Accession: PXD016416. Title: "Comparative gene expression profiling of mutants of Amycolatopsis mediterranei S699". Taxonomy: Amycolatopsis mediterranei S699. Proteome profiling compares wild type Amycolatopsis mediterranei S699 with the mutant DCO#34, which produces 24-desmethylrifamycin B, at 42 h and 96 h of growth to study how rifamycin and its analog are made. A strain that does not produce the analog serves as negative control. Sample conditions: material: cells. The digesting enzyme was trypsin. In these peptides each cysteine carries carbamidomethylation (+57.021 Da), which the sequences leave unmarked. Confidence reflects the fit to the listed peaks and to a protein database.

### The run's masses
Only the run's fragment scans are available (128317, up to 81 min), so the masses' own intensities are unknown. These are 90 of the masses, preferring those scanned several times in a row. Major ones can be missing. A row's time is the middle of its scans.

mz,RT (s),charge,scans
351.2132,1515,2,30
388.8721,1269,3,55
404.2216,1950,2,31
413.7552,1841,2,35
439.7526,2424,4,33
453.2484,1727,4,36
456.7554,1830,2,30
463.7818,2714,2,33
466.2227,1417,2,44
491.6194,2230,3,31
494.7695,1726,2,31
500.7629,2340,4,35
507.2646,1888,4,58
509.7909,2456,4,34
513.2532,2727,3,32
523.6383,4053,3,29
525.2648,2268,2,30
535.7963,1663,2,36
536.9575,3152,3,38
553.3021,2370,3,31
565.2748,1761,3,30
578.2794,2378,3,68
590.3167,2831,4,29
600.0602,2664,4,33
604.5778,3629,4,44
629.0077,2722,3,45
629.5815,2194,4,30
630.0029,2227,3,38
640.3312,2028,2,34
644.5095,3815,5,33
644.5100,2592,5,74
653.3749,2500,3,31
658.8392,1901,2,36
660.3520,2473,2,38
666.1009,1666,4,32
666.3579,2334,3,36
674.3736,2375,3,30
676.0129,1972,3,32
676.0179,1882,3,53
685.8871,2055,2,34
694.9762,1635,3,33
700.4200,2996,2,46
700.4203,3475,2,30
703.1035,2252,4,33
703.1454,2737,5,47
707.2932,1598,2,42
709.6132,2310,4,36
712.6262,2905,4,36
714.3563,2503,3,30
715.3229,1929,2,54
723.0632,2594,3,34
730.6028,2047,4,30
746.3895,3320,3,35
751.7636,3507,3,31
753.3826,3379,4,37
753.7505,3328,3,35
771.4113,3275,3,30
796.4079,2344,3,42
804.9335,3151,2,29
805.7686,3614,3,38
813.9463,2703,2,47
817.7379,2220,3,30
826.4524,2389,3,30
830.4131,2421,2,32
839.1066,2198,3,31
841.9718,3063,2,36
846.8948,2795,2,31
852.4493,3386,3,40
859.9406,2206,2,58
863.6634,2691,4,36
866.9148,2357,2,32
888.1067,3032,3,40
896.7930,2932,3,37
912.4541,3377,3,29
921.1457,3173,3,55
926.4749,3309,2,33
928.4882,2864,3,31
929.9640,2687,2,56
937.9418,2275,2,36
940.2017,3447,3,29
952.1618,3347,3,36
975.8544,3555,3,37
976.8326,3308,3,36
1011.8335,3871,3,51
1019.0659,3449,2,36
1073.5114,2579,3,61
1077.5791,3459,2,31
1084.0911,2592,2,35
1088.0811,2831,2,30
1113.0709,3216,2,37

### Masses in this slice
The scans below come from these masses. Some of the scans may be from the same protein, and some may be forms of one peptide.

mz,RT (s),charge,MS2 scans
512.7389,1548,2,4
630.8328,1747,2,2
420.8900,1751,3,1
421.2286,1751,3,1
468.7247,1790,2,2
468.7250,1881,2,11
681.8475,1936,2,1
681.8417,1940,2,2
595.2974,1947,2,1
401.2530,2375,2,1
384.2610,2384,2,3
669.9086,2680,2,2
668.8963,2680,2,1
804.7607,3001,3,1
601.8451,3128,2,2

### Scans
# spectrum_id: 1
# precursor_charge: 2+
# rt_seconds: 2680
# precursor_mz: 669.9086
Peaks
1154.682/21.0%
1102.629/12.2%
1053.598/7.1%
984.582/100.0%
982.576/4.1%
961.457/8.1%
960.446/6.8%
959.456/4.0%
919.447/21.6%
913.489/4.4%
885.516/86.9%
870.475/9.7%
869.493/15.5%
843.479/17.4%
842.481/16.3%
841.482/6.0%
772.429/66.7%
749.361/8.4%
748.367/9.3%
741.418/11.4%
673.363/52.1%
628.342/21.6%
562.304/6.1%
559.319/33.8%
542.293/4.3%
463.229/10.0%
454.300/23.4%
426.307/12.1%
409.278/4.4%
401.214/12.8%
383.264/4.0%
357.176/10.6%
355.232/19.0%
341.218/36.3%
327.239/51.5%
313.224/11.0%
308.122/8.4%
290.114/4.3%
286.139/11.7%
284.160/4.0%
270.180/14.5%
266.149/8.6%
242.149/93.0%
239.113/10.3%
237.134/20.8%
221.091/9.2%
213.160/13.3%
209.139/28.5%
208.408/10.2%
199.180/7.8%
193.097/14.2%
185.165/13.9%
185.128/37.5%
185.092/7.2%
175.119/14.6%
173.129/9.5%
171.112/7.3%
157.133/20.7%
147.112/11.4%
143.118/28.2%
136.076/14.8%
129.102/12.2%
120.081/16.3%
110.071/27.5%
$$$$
Proposed peptide: IAGIVLVNPSVTR
Confidence: 0.99
Peak identities:
m/z 175.12: y1
m/z 559.32: y5
m/z 673.36: y6
m/z 772.43: y7
m/z 885.52: y8
m/z 984.58: y9
m/z 1154.68: y11
m/z 185.13: b2
m/z 242.15: b3
m/z 355.23: b4
m/z 454.30: b5
m/z 542.29: y5-NH3
m/z 157.13: a2
m/z 327.24: a4
m/z 426.31: a5
m/z 143.12: internal GI-CO
m/z 171.11: internal GI
m/z 185.09: internal PS
m/z 185.17: internal IV-CO
m/z 213.16: internal IV
m/z 266.15: internal PSV-H2O
m/z 270.18: internal GIV
m/z 284.16: internal PSV
m/z 341.22: internal AGIV
m/z 383.26: internal GIVL
Looks chimeric with: DGIALQIGAVPER, 2+, precursor 669.87. Ions: b3 286.14, b4 357.18, y3 401.21, y6 628.34, y10 1053.60

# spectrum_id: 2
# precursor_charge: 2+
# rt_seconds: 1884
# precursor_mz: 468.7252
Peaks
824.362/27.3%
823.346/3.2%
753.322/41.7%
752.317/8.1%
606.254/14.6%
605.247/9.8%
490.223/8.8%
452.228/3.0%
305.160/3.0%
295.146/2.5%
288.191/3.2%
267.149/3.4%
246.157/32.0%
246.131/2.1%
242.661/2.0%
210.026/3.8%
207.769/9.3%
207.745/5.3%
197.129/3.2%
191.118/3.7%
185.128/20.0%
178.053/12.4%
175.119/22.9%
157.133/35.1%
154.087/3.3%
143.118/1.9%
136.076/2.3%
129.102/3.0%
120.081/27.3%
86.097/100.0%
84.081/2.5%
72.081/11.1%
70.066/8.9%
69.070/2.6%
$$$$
Proposed peptide: LAEEFGDR
Confidence: 0.85
Peak identities:
m/z 175.12: y1
m/z 752.32: y6
m/z 823.35: y7
m/z 185.13: b2
m/z 606.25: y5-NH3
m/z 157.13: a2
m/z 86.10: L/I immonium
m/z 120.08: F immonium

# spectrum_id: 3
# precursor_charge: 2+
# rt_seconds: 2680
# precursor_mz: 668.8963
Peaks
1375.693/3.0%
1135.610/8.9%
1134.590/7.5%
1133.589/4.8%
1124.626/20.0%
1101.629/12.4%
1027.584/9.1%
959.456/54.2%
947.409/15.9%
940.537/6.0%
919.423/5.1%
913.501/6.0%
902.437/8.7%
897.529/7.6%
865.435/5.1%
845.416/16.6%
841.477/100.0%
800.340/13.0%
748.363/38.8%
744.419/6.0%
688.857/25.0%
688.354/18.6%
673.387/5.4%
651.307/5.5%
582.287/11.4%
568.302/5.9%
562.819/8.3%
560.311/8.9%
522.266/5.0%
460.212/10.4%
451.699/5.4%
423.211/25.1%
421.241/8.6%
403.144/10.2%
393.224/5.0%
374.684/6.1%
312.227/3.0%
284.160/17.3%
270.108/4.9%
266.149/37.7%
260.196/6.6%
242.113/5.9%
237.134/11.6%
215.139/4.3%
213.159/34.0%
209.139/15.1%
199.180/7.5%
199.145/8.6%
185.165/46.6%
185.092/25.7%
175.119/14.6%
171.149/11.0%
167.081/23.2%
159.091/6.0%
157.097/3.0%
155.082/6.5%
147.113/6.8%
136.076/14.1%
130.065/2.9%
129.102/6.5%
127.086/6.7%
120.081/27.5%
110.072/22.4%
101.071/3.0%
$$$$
Proposed peptide: IVPSVPAIANDIK
Confidence: 0.99
Peak identities:
m/z 147.11: y1
m/z 260.20: y2
m/z 673.39: y6
m/z 744.42: y7
m/z 841.48: y8
m/z 421.24: y8²⁺
m/z 940.54: y9
m/z 1027.58: y10
m/z 1124.63: y11
m/z 562.82: y11²⁺
m/z 213.16: b2
m/z 129.10: y1-H2O
m/z 185.17: a2
m/z 266.15: internal VPS-H2O
m/z 284.16: internal VPS
m/z 582.29: internal PAIAND

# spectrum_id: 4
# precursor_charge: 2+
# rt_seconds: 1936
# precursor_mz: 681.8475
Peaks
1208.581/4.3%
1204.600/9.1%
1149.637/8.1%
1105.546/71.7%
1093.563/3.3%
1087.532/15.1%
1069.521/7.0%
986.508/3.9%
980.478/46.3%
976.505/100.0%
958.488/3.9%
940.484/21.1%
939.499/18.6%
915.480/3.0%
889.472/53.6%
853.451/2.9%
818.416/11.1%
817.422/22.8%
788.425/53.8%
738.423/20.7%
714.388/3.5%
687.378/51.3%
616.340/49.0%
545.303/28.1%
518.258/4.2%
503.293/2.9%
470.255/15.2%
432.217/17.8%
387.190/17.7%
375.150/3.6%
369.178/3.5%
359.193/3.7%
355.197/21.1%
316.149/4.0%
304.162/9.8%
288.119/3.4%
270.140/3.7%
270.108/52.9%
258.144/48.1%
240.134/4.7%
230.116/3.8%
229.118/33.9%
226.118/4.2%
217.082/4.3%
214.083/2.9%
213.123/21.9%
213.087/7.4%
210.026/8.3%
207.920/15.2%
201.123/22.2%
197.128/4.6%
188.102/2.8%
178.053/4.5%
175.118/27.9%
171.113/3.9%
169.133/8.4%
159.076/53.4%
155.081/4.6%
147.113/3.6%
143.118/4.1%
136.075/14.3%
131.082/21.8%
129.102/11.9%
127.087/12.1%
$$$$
Proposed peptide: SAVESTTAALQER
Confidence: 0.99
Peak identities:
m/z 175.12: y1
m/z 304.16: y2
m/z 432.22: y3
m/z 545.30: y4
m/z 616.34: y5
m/z 687.38: y6
m/z 788.43: y7
m/z 889.47: y8
m/z 976.51: y9
m/z 1105.55: y10
m/z 159.08: b2
m/z 258.14: b3
m/z 387.19: b4
m/z 958.49: y9-H2O
m/z 1087.53: y10-H2O
m/z 240.13: b3-H2O
m/z 369.18: b4-H2O
m/z 131.08: a2
m/z 359.19: a4
m/z 143.12: internal AV-CO
m/z 171.11: internal AV
m/z 201.12: internal VE-CO
m/z 217.08: internal ES
m/z 229.12: internal VE
m/z 316.15: internal VES

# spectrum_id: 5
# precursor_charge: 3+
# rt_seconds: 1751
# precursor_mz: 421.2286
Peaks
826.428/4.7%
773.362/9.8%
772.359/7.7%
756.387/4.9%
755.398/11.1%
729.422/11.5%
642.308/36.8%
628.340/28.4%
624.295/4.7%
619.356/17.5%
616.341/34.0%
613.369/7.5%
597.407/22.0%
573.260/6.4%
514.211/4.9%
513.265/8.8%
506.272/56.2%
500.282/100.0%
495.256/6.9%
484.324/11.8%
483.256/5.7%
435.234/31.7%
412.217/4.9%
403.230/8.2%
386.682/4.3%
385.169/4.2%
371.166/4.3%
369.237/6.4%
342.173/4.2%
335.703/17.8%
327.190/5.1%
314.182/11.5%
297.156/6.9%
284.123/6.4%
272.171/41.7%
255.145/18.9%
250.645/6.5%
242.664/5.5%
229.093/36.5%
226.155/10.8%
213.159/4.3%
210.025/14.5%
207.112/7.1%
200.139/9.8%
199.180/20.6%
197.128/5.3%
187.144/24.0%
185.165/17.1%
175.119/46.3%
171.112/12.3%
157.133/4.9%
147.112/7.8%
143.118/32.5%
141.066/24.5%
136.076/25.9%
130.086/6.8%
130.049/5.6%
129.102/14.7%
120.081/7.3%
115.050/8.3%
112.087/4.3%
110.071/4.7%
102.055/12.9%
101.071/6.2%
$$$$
Proposed peptide: KPGETELAYPR at M+1
Confidence: 0.90
Peak identities:
m/z 175.12: y1
m/z 272.17: y2
m/z 435.23: y3
m/z 506.27: y4
m/z 619.36: y5
m/z 226.16: b2
m/z 412.22: b4
m/z 513.27: b5
m/z 642.31: b6
m/z 755.40: b7
m/z 826.43: b8
m/z 255.15: y2-NH3
m/z 624.30: b6-H2O
m/z 284.12: internal PGE
m/z 385.17: internal PGET
m/z 514.21: internal PGETE
m/z 102.06: E immonium
m/z 112.09: R-NH3 immonium
m/z 136.08: Y immonium

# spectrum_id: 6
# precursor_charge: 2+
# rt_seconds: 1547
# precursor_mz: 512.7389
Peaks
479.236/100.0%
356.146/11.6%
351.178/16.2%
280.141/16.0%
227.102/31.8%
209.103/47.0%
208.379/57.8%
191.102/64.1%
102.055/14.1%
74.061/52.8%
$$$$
Proposed peptide: AHAAQPEETA
Confidence: 0.99
Peak identities:
m/z 191.10: y2
m/z 209.10: b2
m/z 280.14: b3
m/z 351.18: b4
m/z 479.24: b5
m/z 227.10: internal PE
m/z 356.15: internal PEE
m/z 74.06: T immonium
m/z 102.06: E immonium

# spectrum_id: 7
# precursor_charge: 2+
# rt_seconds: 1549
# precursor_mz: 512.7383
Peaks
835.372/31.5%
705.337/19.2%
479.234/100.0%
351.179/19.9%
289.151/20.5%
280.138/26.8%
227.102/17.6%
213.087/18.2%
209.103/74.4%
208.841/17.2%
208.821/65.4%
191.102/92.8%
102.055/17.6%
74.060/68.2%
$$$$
Same precursor as scan 6 and at about the same time. The peaks in common include that scan's b2, b3, b4, b5 and y2.
Proposed peptide: AHAAQPEETA
Confidence: 0.99
Peak identities:
m/z 191.10: y2
m/z 209.10: b2
m/z 280.14: b3
m/z 351.18: b4
m/z 479.23: b5
m/z 705.34: b7
m/z 227.10: internal PE
m/z 74.06: T immonium
m/z 102.06: E immonium

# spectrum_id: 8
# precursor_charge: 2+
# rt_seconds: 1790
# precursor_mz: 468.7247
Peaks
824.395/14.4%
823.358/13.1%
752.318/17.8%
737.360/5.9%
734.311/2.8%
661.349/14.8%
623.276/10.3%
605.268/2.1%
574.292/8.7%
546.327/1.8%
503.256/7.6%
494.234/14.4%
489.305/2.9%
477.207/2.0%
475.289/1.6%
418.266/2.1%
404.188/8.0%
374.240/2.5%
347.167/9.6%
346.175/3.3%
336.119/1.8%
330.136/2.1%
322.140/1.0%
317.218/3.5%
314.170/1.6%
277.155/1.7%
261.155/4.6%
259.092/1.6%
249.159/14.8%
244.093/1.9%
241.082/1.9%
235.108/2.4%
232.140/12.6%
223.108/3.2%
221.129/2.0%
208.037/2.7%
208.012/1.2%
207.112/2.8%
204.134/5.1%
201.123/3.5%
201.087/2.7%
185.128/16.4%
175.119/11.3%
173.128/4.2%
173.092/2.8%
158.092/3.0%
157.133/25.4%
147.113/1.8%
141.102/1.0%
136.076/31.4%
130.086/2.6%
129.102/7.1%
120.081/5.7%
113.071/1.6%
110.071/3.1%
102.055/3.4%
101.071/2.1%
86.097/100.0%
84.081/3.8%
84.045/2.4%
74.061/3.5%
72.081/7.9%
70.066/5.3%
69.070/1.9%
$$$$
The same precursor as scan 2, but 2 min earlier. Recurring here: scan 2's b2, y1, y6 and y7.
Proposed peptide: LAEEFGDR
Confidence: 0.99
Peak identities:
m/z 175.12: y1
m/z 347.17: y3
m/z 494.23: y4
m/z 623.28: y5
m/z 752.32: y6
m/z 823.36: y7
m/z 185.13: b2
m/z 314.17: b3
m/z 158.09: y1-NH3
m/z 330.14: y3-NH3
m/z 477.21: y4-NH3
m/z 605.27: y5-H2O
m/z 734.31: y6-H2O
m/z 157.13: a2
m/z 173.09: internal AE-CO
m/z 201.09: internal AE
m/z 241.08: internal EE-H2O
m/z 259.09: internal EE
m/z 84.05: E-H2O immonium
m/z 86.10: L/I immonium
m/z 102.06: E immonium
m/z 120.08: F immonium
Looks chimeric with: LSYAVGDGR, 2+, precursor 469.24. Ions: b2 201.12, y2 232.14, y4 404.19, y5 503.26, y6 574.29, y7 737.36

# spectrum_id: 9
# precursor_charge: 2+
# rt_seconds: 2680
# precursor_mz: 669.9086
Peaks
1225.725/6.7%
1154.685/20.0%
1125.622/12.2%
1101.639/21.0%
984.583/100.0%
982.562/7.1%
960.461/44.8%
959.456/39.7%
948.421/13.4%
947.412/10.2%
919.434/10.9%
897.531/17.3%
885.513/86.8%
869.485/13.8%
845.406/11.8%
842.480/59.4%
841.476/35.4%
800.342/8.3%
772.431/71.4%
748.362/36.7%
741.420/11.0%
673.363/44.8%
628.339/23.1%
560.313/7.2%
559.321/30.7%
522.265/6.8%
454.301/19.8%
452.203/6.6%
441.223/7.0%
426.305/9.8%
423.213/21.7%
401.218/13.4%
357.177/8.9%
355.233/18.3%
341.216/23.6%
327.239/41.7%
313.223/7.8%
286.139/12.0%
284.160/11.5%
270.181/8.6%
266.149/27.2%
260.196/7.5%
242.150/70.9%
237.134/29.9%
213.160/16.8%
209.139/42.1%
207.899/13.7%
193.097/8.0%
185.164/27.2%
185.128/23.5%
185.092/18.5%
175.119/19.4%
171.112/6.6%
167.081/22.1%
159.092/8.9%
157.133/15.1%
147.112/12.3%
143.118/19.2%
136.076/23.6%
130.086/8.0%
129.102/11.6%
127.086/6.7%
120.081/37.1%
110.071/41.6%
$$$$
The same precursor as scan 1 and at about the same time. The peaks in common include that scan's b5, y1, y5, y6, y7, y8, y9 and y11.
Proposed peptide: IAGIVLVNPSVTR
Confidence: 0.99
Peak identities:
m/z 175.12: y1
m/z 559.32: y5
m/z 673.36: y6
m/z 772.43: y7
m/z 885.51: y8
m/z 984.58: y9
m/z 1154.69: y11
m/z 1225.73: y12
m/z 185.13: b2
m/z 242.15: b3
m/z 355.23: b4
m/z 454.30: b5
m/z 157.13: a2
m/z 327.24: a4
m/z 426.31: a5
m/z 266.15: internal PSV-H2O
m/z 270.18: internal GIV
m/z 284.16: internal PSV
m/z 341.22: internal AGIV
Looks chimeric with: DGIALQIGAVPER, 2+, precursor 669.87. Ions: b3 286.14, b4 357.18, y6 628.34, y7 741.42, y8 869.49, y9 982.56

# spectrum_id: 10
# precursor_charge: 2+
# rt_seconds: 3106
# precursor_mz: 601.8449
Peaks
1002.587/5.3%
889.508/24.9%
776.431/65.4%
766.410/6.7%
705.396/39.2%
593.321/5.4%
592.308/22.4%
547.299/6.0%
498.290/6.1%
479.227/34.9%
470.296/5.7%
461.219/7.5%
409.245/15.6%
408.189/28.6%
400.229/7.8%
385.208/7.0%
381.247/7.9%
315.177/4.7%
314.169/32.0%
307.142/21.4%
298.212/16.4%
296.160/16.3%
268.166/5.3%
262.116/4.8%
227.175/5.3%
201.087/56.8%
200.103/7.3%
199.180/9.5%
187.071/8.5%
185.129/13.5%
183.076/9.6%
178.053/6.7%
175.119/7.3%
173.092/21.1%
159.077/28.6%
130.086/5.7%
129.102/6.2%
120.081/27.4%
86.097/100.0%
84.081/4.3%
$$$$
Proposed peptide: EALLALLATCK
Confidence: 0.99
Peak identities:
m/z 307.14: y2
m/z 408.19: y3
m/z 479.23: y4
m/z 592.31: y5
m/z 705.40: y6
m/z 776.43: y7
m/z 889.51: y8
m/z 1002.59: y9
m/z 201.09: b2
m/z 314.17: b3
m/z 498.29: b5
m/z 129.10: y1-H2O
m/z 130.09: y1-NH3
m/z 461.22: y4-H2O
m/z 183.08: b2-H2O
m/z 296.16: b3-H2O
m/z 409.25: b4-H2O
m/z 173.09: a2
m/z 470.30: a5
m/z 593.32: precursor-NH3²⁺
m/z 185.13: internal AL
m/z 199.18: internal LL-CO
m/z 227.18: internal LL
m/z 298.21: internal ALL
m/z 84.08: K-NH3 immonium
m/z 86.10: L/I immonium

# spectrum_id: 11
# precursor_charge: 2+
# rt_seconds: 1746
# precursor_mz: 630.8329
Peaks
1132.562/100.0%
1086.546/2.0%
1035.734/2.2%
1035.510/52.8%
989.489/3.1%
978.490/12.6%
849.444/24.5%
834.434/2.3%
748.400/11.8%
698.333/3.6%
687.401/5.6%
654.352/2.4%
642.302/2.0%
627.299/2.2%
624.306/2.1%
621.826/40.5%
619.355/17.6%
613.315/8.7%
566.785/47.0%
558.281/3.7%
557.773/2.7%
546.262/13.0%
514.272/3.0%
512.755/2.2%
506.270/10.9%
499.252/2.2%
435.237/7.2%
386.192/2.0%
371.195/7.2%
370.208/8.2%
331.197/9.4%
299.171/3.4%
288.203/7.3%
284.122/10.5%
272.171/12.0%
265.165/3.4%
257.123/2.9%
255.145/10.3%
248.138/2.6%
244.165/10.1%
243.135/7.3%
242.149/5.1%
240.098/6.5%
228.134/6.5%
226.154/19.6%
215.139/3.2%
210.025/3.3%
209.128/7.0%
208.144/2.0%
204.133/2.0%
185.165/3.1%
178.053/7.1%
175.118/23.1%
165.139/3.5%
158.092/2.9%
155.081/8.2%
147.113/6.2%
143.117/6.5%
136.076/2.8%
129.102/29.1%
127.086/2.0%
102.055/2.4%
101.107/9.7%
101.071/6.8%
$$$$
Proposed peptide: KPGETELAYPR
Confidence: 0.99
Peak identities:
m/z 175.12: y1
m/z 272.17: y2
m/z 435.24: y3
m/z 506.27: y4
m/z 619.36: y5
m/z 748.40: y6
m/z 849.44: y7
m/z 978.49: y8
m/z 1035.51: y9
m/z 1132.56: y10
m/z 566.79: y10²⁺
m/z 226.15: b2
m/z 642.30: b6
m/z 989.49: b9
m/z 1086.55: b10
m/z 158.09: y1-NH3
m/z 255.15: y2-NH3
m/z 557.77: y10-H2O²⁺
m/z 208.14: b2-H2O
m/z 209.13: b2-NH3
m/z 265.17: b3-H2O
m/z 101.11: a1
m/z 621.83: precursor-H2O²⁺
m/z 127.09: internal PG-CO
m/z 155.08: internal PG
m/z 215.14: internal EL-CO
m/z 243.14: internal EL
m/z 284.12: internal PGE
m/z 627.30: internal PGETEL
m/z 102.06: E immonium
m/z 136.08: Y immonium

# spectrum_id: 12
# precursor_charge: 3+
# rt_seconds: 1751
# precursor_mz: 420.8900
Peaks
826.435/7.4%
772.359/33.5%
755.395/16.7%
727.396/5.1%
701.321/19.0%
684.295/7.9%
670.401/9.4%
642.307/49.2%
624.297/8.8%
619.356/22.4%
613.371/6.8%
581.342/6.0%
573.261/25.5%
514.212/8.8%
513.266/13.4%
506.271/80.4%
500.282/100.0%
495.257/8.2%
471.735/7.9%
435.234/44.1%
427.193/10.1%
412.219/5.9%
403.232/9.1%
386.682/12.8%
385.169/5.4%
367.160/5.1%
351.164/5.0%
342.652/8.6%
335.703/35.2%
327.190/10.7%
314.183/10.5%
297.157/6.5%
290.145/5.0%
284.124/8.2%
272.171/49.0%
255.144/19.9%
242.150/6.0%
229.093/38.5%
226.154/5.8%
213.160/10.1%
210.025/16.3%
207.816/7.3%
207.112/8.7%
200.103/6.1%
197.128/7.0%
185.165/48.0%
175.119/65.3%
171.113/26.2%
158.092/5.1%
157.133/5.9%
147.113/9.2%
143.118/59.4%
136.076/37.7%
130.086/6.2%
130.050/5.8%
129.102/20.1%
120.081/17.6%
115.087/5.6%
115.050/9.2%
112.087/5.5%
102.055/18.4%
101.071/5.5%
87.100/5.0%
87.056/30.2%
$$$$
Same neutral mass as scan 11, in a different charge state and at about the same time. Recurring here: that scan's b2, b6, y1, y2, y3, y4 and y5.
Proposed peptide: KPGETELAYPR
Confidence: 0.99
Peak identities:
m/z 175.12: y1
m/z 272.17: y2
m/z 435.23: y3
m/z 506.27: y4
m/z 619.36: y5
m/z 226.15: b2
m/z 412.22: b4
m/z 513.27: b5
m/z 642.31: b6
m/z 755.40: b7
m/z 826.44: b8
m/z 158.09: y1-NH3
m/z 255.14: y2-NH3
m/z 624.30: b6-H2O
m/z 727.40: a7
m/z 284.12: internal PGE
m/z 385.17: internal PGET
m/z 514.21: internal PGETE
m/z 102.06: E immonium
m/z 112.09: R-NH3 immonium
m/z 136.08: Y immonium

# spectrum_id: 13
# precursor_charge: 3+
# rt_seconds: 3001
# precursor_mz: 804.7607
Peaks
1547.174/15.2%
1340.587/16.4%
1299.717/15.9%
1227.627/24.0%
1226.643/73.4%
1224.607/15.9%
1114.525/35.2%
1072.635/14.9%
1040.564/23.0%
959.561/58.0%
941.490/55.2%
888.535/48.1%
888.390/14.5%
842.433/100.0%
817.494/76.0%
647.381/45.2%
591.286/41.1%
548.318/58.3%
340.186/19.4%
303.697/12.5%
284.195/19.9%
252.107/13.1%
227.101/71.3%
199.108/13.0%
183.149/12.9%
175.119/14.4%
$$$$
Proposed peptide: GGHPLEPAEPEPELAAGLVPLYR
Confidence: 0.90
Peak identities:
m/z 175.12: y1
m/z 548.32: y4
m/z 647.38: y5
m/z 817.49: y7
m/z 888.54: y8
m/z 959.56: y9
m/z 1072.64: y10
m/z 252.11: b3
m/z 591.29: b6
m/z 1114.53: b11
m/z 1340.59: b13
m/z 199.11: internal EP-CO
m/z 227.10: internal EP
m/z 340.19: internal PLE

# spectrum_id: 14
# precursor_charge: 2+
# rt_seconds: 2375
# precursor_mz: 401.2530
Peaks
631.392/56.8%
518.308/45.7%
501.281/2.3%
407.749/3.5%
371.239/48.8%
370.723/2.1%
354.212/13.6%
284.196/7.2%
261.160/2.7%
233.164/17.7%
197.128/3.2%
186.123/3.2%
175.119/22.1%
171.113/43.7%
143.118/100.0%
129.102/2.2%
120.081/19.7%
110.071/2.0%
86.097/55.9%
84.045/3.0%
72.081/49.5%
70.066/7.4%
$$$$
Proposed peptide: AVLFPVR
Confidence: 0.99
Peak identities:
m/z 175.12: y1
m/z 371.24: y3
m/z 518.31: y4
m/z 631.39: y5
m/z 171.11: b2
m/z 284.20: b3
m/z 354.21: y3-NH3
m/z 501.28: y4-NH3
m/z 143.12: a2
m/z 197.13: internal PV
m/z 233.16: internal LF-CO
m/z 261.16: internal LF
m/z 70.07: P immonium
m/z 72.08: V immonium
m/z 86.10: L/I immonium
m/z 120.08: F immonium

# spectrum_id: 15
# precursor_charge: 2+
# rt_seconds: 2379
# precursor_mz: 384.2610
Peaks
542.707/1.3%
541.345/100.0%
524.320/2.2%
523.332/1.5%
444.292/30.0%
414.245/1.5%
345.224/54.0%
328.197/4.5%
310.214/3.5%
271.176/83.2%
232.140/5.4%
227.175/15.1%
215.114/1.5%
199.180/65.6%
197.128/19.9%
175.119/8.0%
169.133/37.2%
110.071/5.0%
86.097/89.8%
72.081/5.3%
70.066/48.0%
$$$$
Proposed peptide: LLPVLGR
Confidence: 0.95
Peak identities:
m/z 175.12: y1
m/z 232.14: y2
m/z 345.22: y3
m/z 444.29: y4
m/z 541.35: y5
m/z 271.18: y5²⁺
m/z 227.18: b2
m/z 215.11: y2-NH3
m/z 328.20: y3-NH3
m/z 524.32: y5-NH3
m/z 199.18: a2
m/z 169.13: internal PV-CO
m/z 197.13: internal PV
m/z 310.21: internal LPV
m/z 70.07: P immonium
m/z 72.08: V immonium
m/z 86.10: L/I immonium

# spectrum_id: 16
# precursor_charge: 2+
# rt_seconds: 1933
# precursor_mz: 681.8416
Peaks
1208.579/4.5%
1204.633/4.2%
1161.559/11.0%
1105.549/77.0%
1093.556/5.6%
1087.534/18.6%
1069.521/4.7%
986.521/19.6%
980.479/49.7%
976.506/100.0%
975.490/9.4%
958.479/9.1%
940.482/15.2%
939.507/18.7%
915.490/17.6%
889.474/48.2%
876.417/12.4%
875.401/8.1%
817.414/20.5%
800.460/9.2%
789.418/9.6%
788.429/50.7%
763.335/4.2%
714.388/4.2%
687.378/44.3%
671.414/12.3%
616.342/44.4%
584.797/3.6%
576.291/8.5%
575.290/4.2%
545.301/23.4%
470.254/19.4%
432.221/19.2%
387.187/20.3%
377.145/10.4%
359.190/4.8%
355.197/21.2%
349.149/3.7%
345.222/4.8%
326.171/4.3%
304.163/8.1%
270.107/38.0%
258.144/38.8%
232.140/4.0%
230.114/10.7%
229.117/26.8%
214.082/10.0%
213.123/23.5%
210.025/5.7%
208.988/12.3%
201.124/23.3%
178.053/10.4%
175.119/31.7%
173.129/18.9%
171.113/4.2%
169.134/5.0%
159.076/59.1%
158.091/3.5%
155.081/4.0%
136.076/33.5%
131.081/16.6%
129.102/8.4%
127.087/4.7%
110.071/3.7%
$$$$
The same precursor as scan 4 and at about the same time. The peaks in common include that scan's y3, y4, y5, y6, y7, y8, y9 and y10.
Proposed peptide: SAVESTTAALQER
Confidence: 0.90
Peak identities:
m/z 175.12: y1
m/z 304.16: y2
m/z 432.22: y3
m/z 545.30: y4
m/z 616.34: y5
m/z 687.38: y6
m/z 788.43: y7
m/z 889.47: y8
m/z 976.51: y9
m/z 1105.55: y10
m/z 159.08: b2
m/z 258.14: b3
m/z 387.19: b4
m/z 158.09: y1-NH3
m/z 1087.53: y10-H2O
m/z 131.08: a2
m/z 359.19: a4
m/z 171.11: internal AV
m/z 201.12: internal VE-CO
m/z 229.12: internal VE

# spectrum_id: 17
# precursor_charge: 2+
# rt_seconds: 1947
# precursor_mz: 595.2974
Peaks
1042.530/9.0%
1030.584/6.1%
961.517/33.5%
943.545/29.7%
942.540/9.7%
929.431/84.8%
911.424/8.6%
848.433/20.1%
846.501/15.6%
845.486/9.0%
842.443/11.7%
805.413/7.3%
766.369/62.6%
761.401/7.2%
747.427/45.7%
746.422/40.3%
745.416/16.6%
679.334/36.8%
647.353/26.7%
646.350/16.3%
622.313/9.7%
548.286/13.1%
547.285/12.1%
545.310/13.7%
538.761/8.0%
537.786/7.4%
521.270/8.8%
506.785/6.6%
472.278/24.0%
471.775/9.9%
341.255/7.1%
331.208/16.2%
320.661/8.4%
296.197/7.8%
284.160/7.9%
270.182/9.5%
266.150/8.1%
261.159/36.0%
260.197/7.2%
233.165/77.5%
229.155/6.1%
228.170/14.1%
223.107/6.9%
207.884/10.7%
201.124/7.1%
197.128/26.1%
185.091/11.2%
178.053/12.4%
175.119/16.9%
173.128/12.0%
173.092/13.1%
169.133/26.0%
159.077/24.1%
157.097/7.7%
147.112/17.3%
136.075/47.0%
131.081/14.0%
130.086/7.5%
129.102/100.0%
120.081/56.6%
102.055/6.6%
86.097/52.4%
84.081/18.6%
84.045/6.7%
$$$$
Proposed peptide: FLYSGTTSTGR
Confidence: 0.99
Peak identities:
m/z 175.12: y1
m/z 521.27: y5
m/z 622.31: y6
m/z 679.33: y7
m/z 766.37: y8
m/z 929.43: y9
m/z 1042.53: y10
m/z 261.16: b2
m/z 911.42: y9-H2O
m/z 233.17: a2
m/z 86.10: L/I immonium
m/z 120.08: F immonium
m/z 136.08: Y immonium
Looks chimeric with: SASPVVVTDGVR, 2+, precursor 593.83. Ions: b2 159.08, y3 331.21, y5 547.29, y6 646.35, y7 745.42

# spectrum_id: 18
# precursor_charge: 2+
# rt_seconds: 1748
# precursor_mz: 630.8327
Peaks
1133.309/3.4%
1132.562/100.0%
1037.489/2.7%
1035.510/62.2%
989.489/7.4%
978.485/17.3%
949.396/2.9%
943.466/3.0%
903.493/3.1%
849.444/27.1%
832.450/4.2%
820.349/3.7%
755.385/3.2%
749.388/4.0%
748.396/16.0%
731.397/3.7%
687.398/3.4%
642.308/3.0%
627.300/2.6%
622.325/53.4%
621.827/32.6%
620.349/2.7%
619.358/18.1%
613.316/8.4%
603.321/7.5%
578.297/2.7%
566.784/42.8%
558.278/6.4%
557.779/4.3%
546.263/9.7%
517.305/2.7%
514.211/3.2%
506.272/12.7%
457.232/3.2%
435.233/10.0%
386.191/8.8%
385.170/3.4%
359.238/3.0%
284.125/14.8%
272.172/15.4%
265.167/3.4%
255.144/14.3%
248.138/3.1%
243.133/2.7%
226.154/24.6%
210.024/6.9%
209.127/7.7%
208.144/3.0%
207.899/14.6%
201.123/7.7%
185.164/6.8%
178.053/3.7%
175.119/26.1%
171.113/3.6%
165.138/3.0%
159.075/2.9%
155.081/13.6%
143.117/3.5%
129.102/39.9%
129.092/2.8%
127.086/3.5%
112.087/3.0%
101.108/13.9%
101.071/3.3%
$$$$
Same precursor as scan 11 and at about the same time. Shared peaks include scan 11's y4, y5, y6, y7, y8, y9, y10 and y10²⁺.
Proposed peptide: KPGETELAYPR
Confidence: 0.99
Peak identities:
m/z 175.12: y1
m/z 272.17: y2
m/z 435.23: y3
m/z 506.27: y4
m/z 619.36: y5
m/z 748.40: y6
m/z 849.44: y7
m/z 978.49: y8
m/z 1035.51: y9
m/z 1132.56: y10
m/z 566.78: y10²⁺
m/z 226.15: b2
m/z 642.31: b6
m/z 755.39: b7
m/z 989.49: b9
m/z 255.14: y2-NH3
m/z 557.78: y10-H2O²⁺
m/z 208.14: b2-H2O
m/z 209.13: b2-NH3
m/z 265.17: b3-H2O
m/z 101.11: a1
m/z 621.83: precursor-H2O²⁺
m/z 622.33: precursor-NH3²⁺
m/z 127.09: internal PG-CO
m/z 155.08: internal PG
m/z 243.13: internal EL
m/z 284.13: internal PGE
m/z 385.17: internal PGET
m/z 514.21: internal PGETE
m/z 627.30: internal PGETEL
m/z 112.09: R-NH3 immonium

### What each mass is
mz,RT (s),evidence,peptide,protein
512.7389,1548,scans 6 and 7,AHAAQPEETA,Carboxylesterase (A0A9R0NUQ9)
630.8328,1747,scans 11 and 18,KPGETELAYPR,Carboxylesterase (A0A9R0NUQ9)
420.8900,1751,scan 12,KPGETELAYPR,Carboxylesterase (A0A9R0NUQ9)
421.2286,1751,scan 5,KPGETELAYPR at M+1,Carboxylesterase (A0A9R0NUQ9)
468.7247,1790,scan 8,LAEEFGDR,Carboxylesterase (A0A9R0NUQ9)
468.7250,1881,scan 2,LAEEFGDR,Carboxylesterase (A0A9R0NUQ9)
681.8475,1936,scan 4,SAVESTTAALQER,"DNA polymerase, beta-like region (A0A9R0P2A6)"
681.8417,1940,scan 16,SAVESTTAALQER,"DNA polymerase, beta-like region (A0A9R0P2A6)"
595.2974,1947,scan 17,FLYSGTTSTGR,"DNA polymerase, beta-like region (A0A9R0P2A6)"
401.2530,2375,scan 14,AVLFPVR,"DNA polymerase, beta-like region (A0A9R0P2A6)"
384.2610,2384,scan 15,LLPVLGR,Carboxylesterase (A0A9R0NUQ9)
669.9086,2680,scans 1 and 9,IAGIVLVNPSVTR,Carboxylesterase (A0A9R0NUQ9)
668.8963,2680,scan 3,IVPSVPAIANDIK,Carboxylesterase (A0A9R0NUQ9)
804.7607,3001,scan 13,GGHPLEPAEPEPELAAGLVPLYR,"DNA polymerase, beta-like region (A0A9R0P2A6)"
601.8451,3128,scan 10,EALLALLATCK,Carboxylesterase (A0A9R0NUQ9)

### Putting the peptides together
- Scans 1, 2, 3, 5, 6, 7, 8, 9, 10, 11, 12, 15 and 18: 7 peptides of Carboxylesterase (RAM_12490, A0A9R0NUQ9). These scans cover residues 76-86, 103-123, 130-160 and 246-255 of its 255 residues.
- Scans 4, 13, 14, 16 and 17: 4 peptides of DNA polymerase, beta-like region (RAM_32845, A0A9R0P2A6). These scans cover residues 65-77, 172-189 and 220-242 of its 273 residues.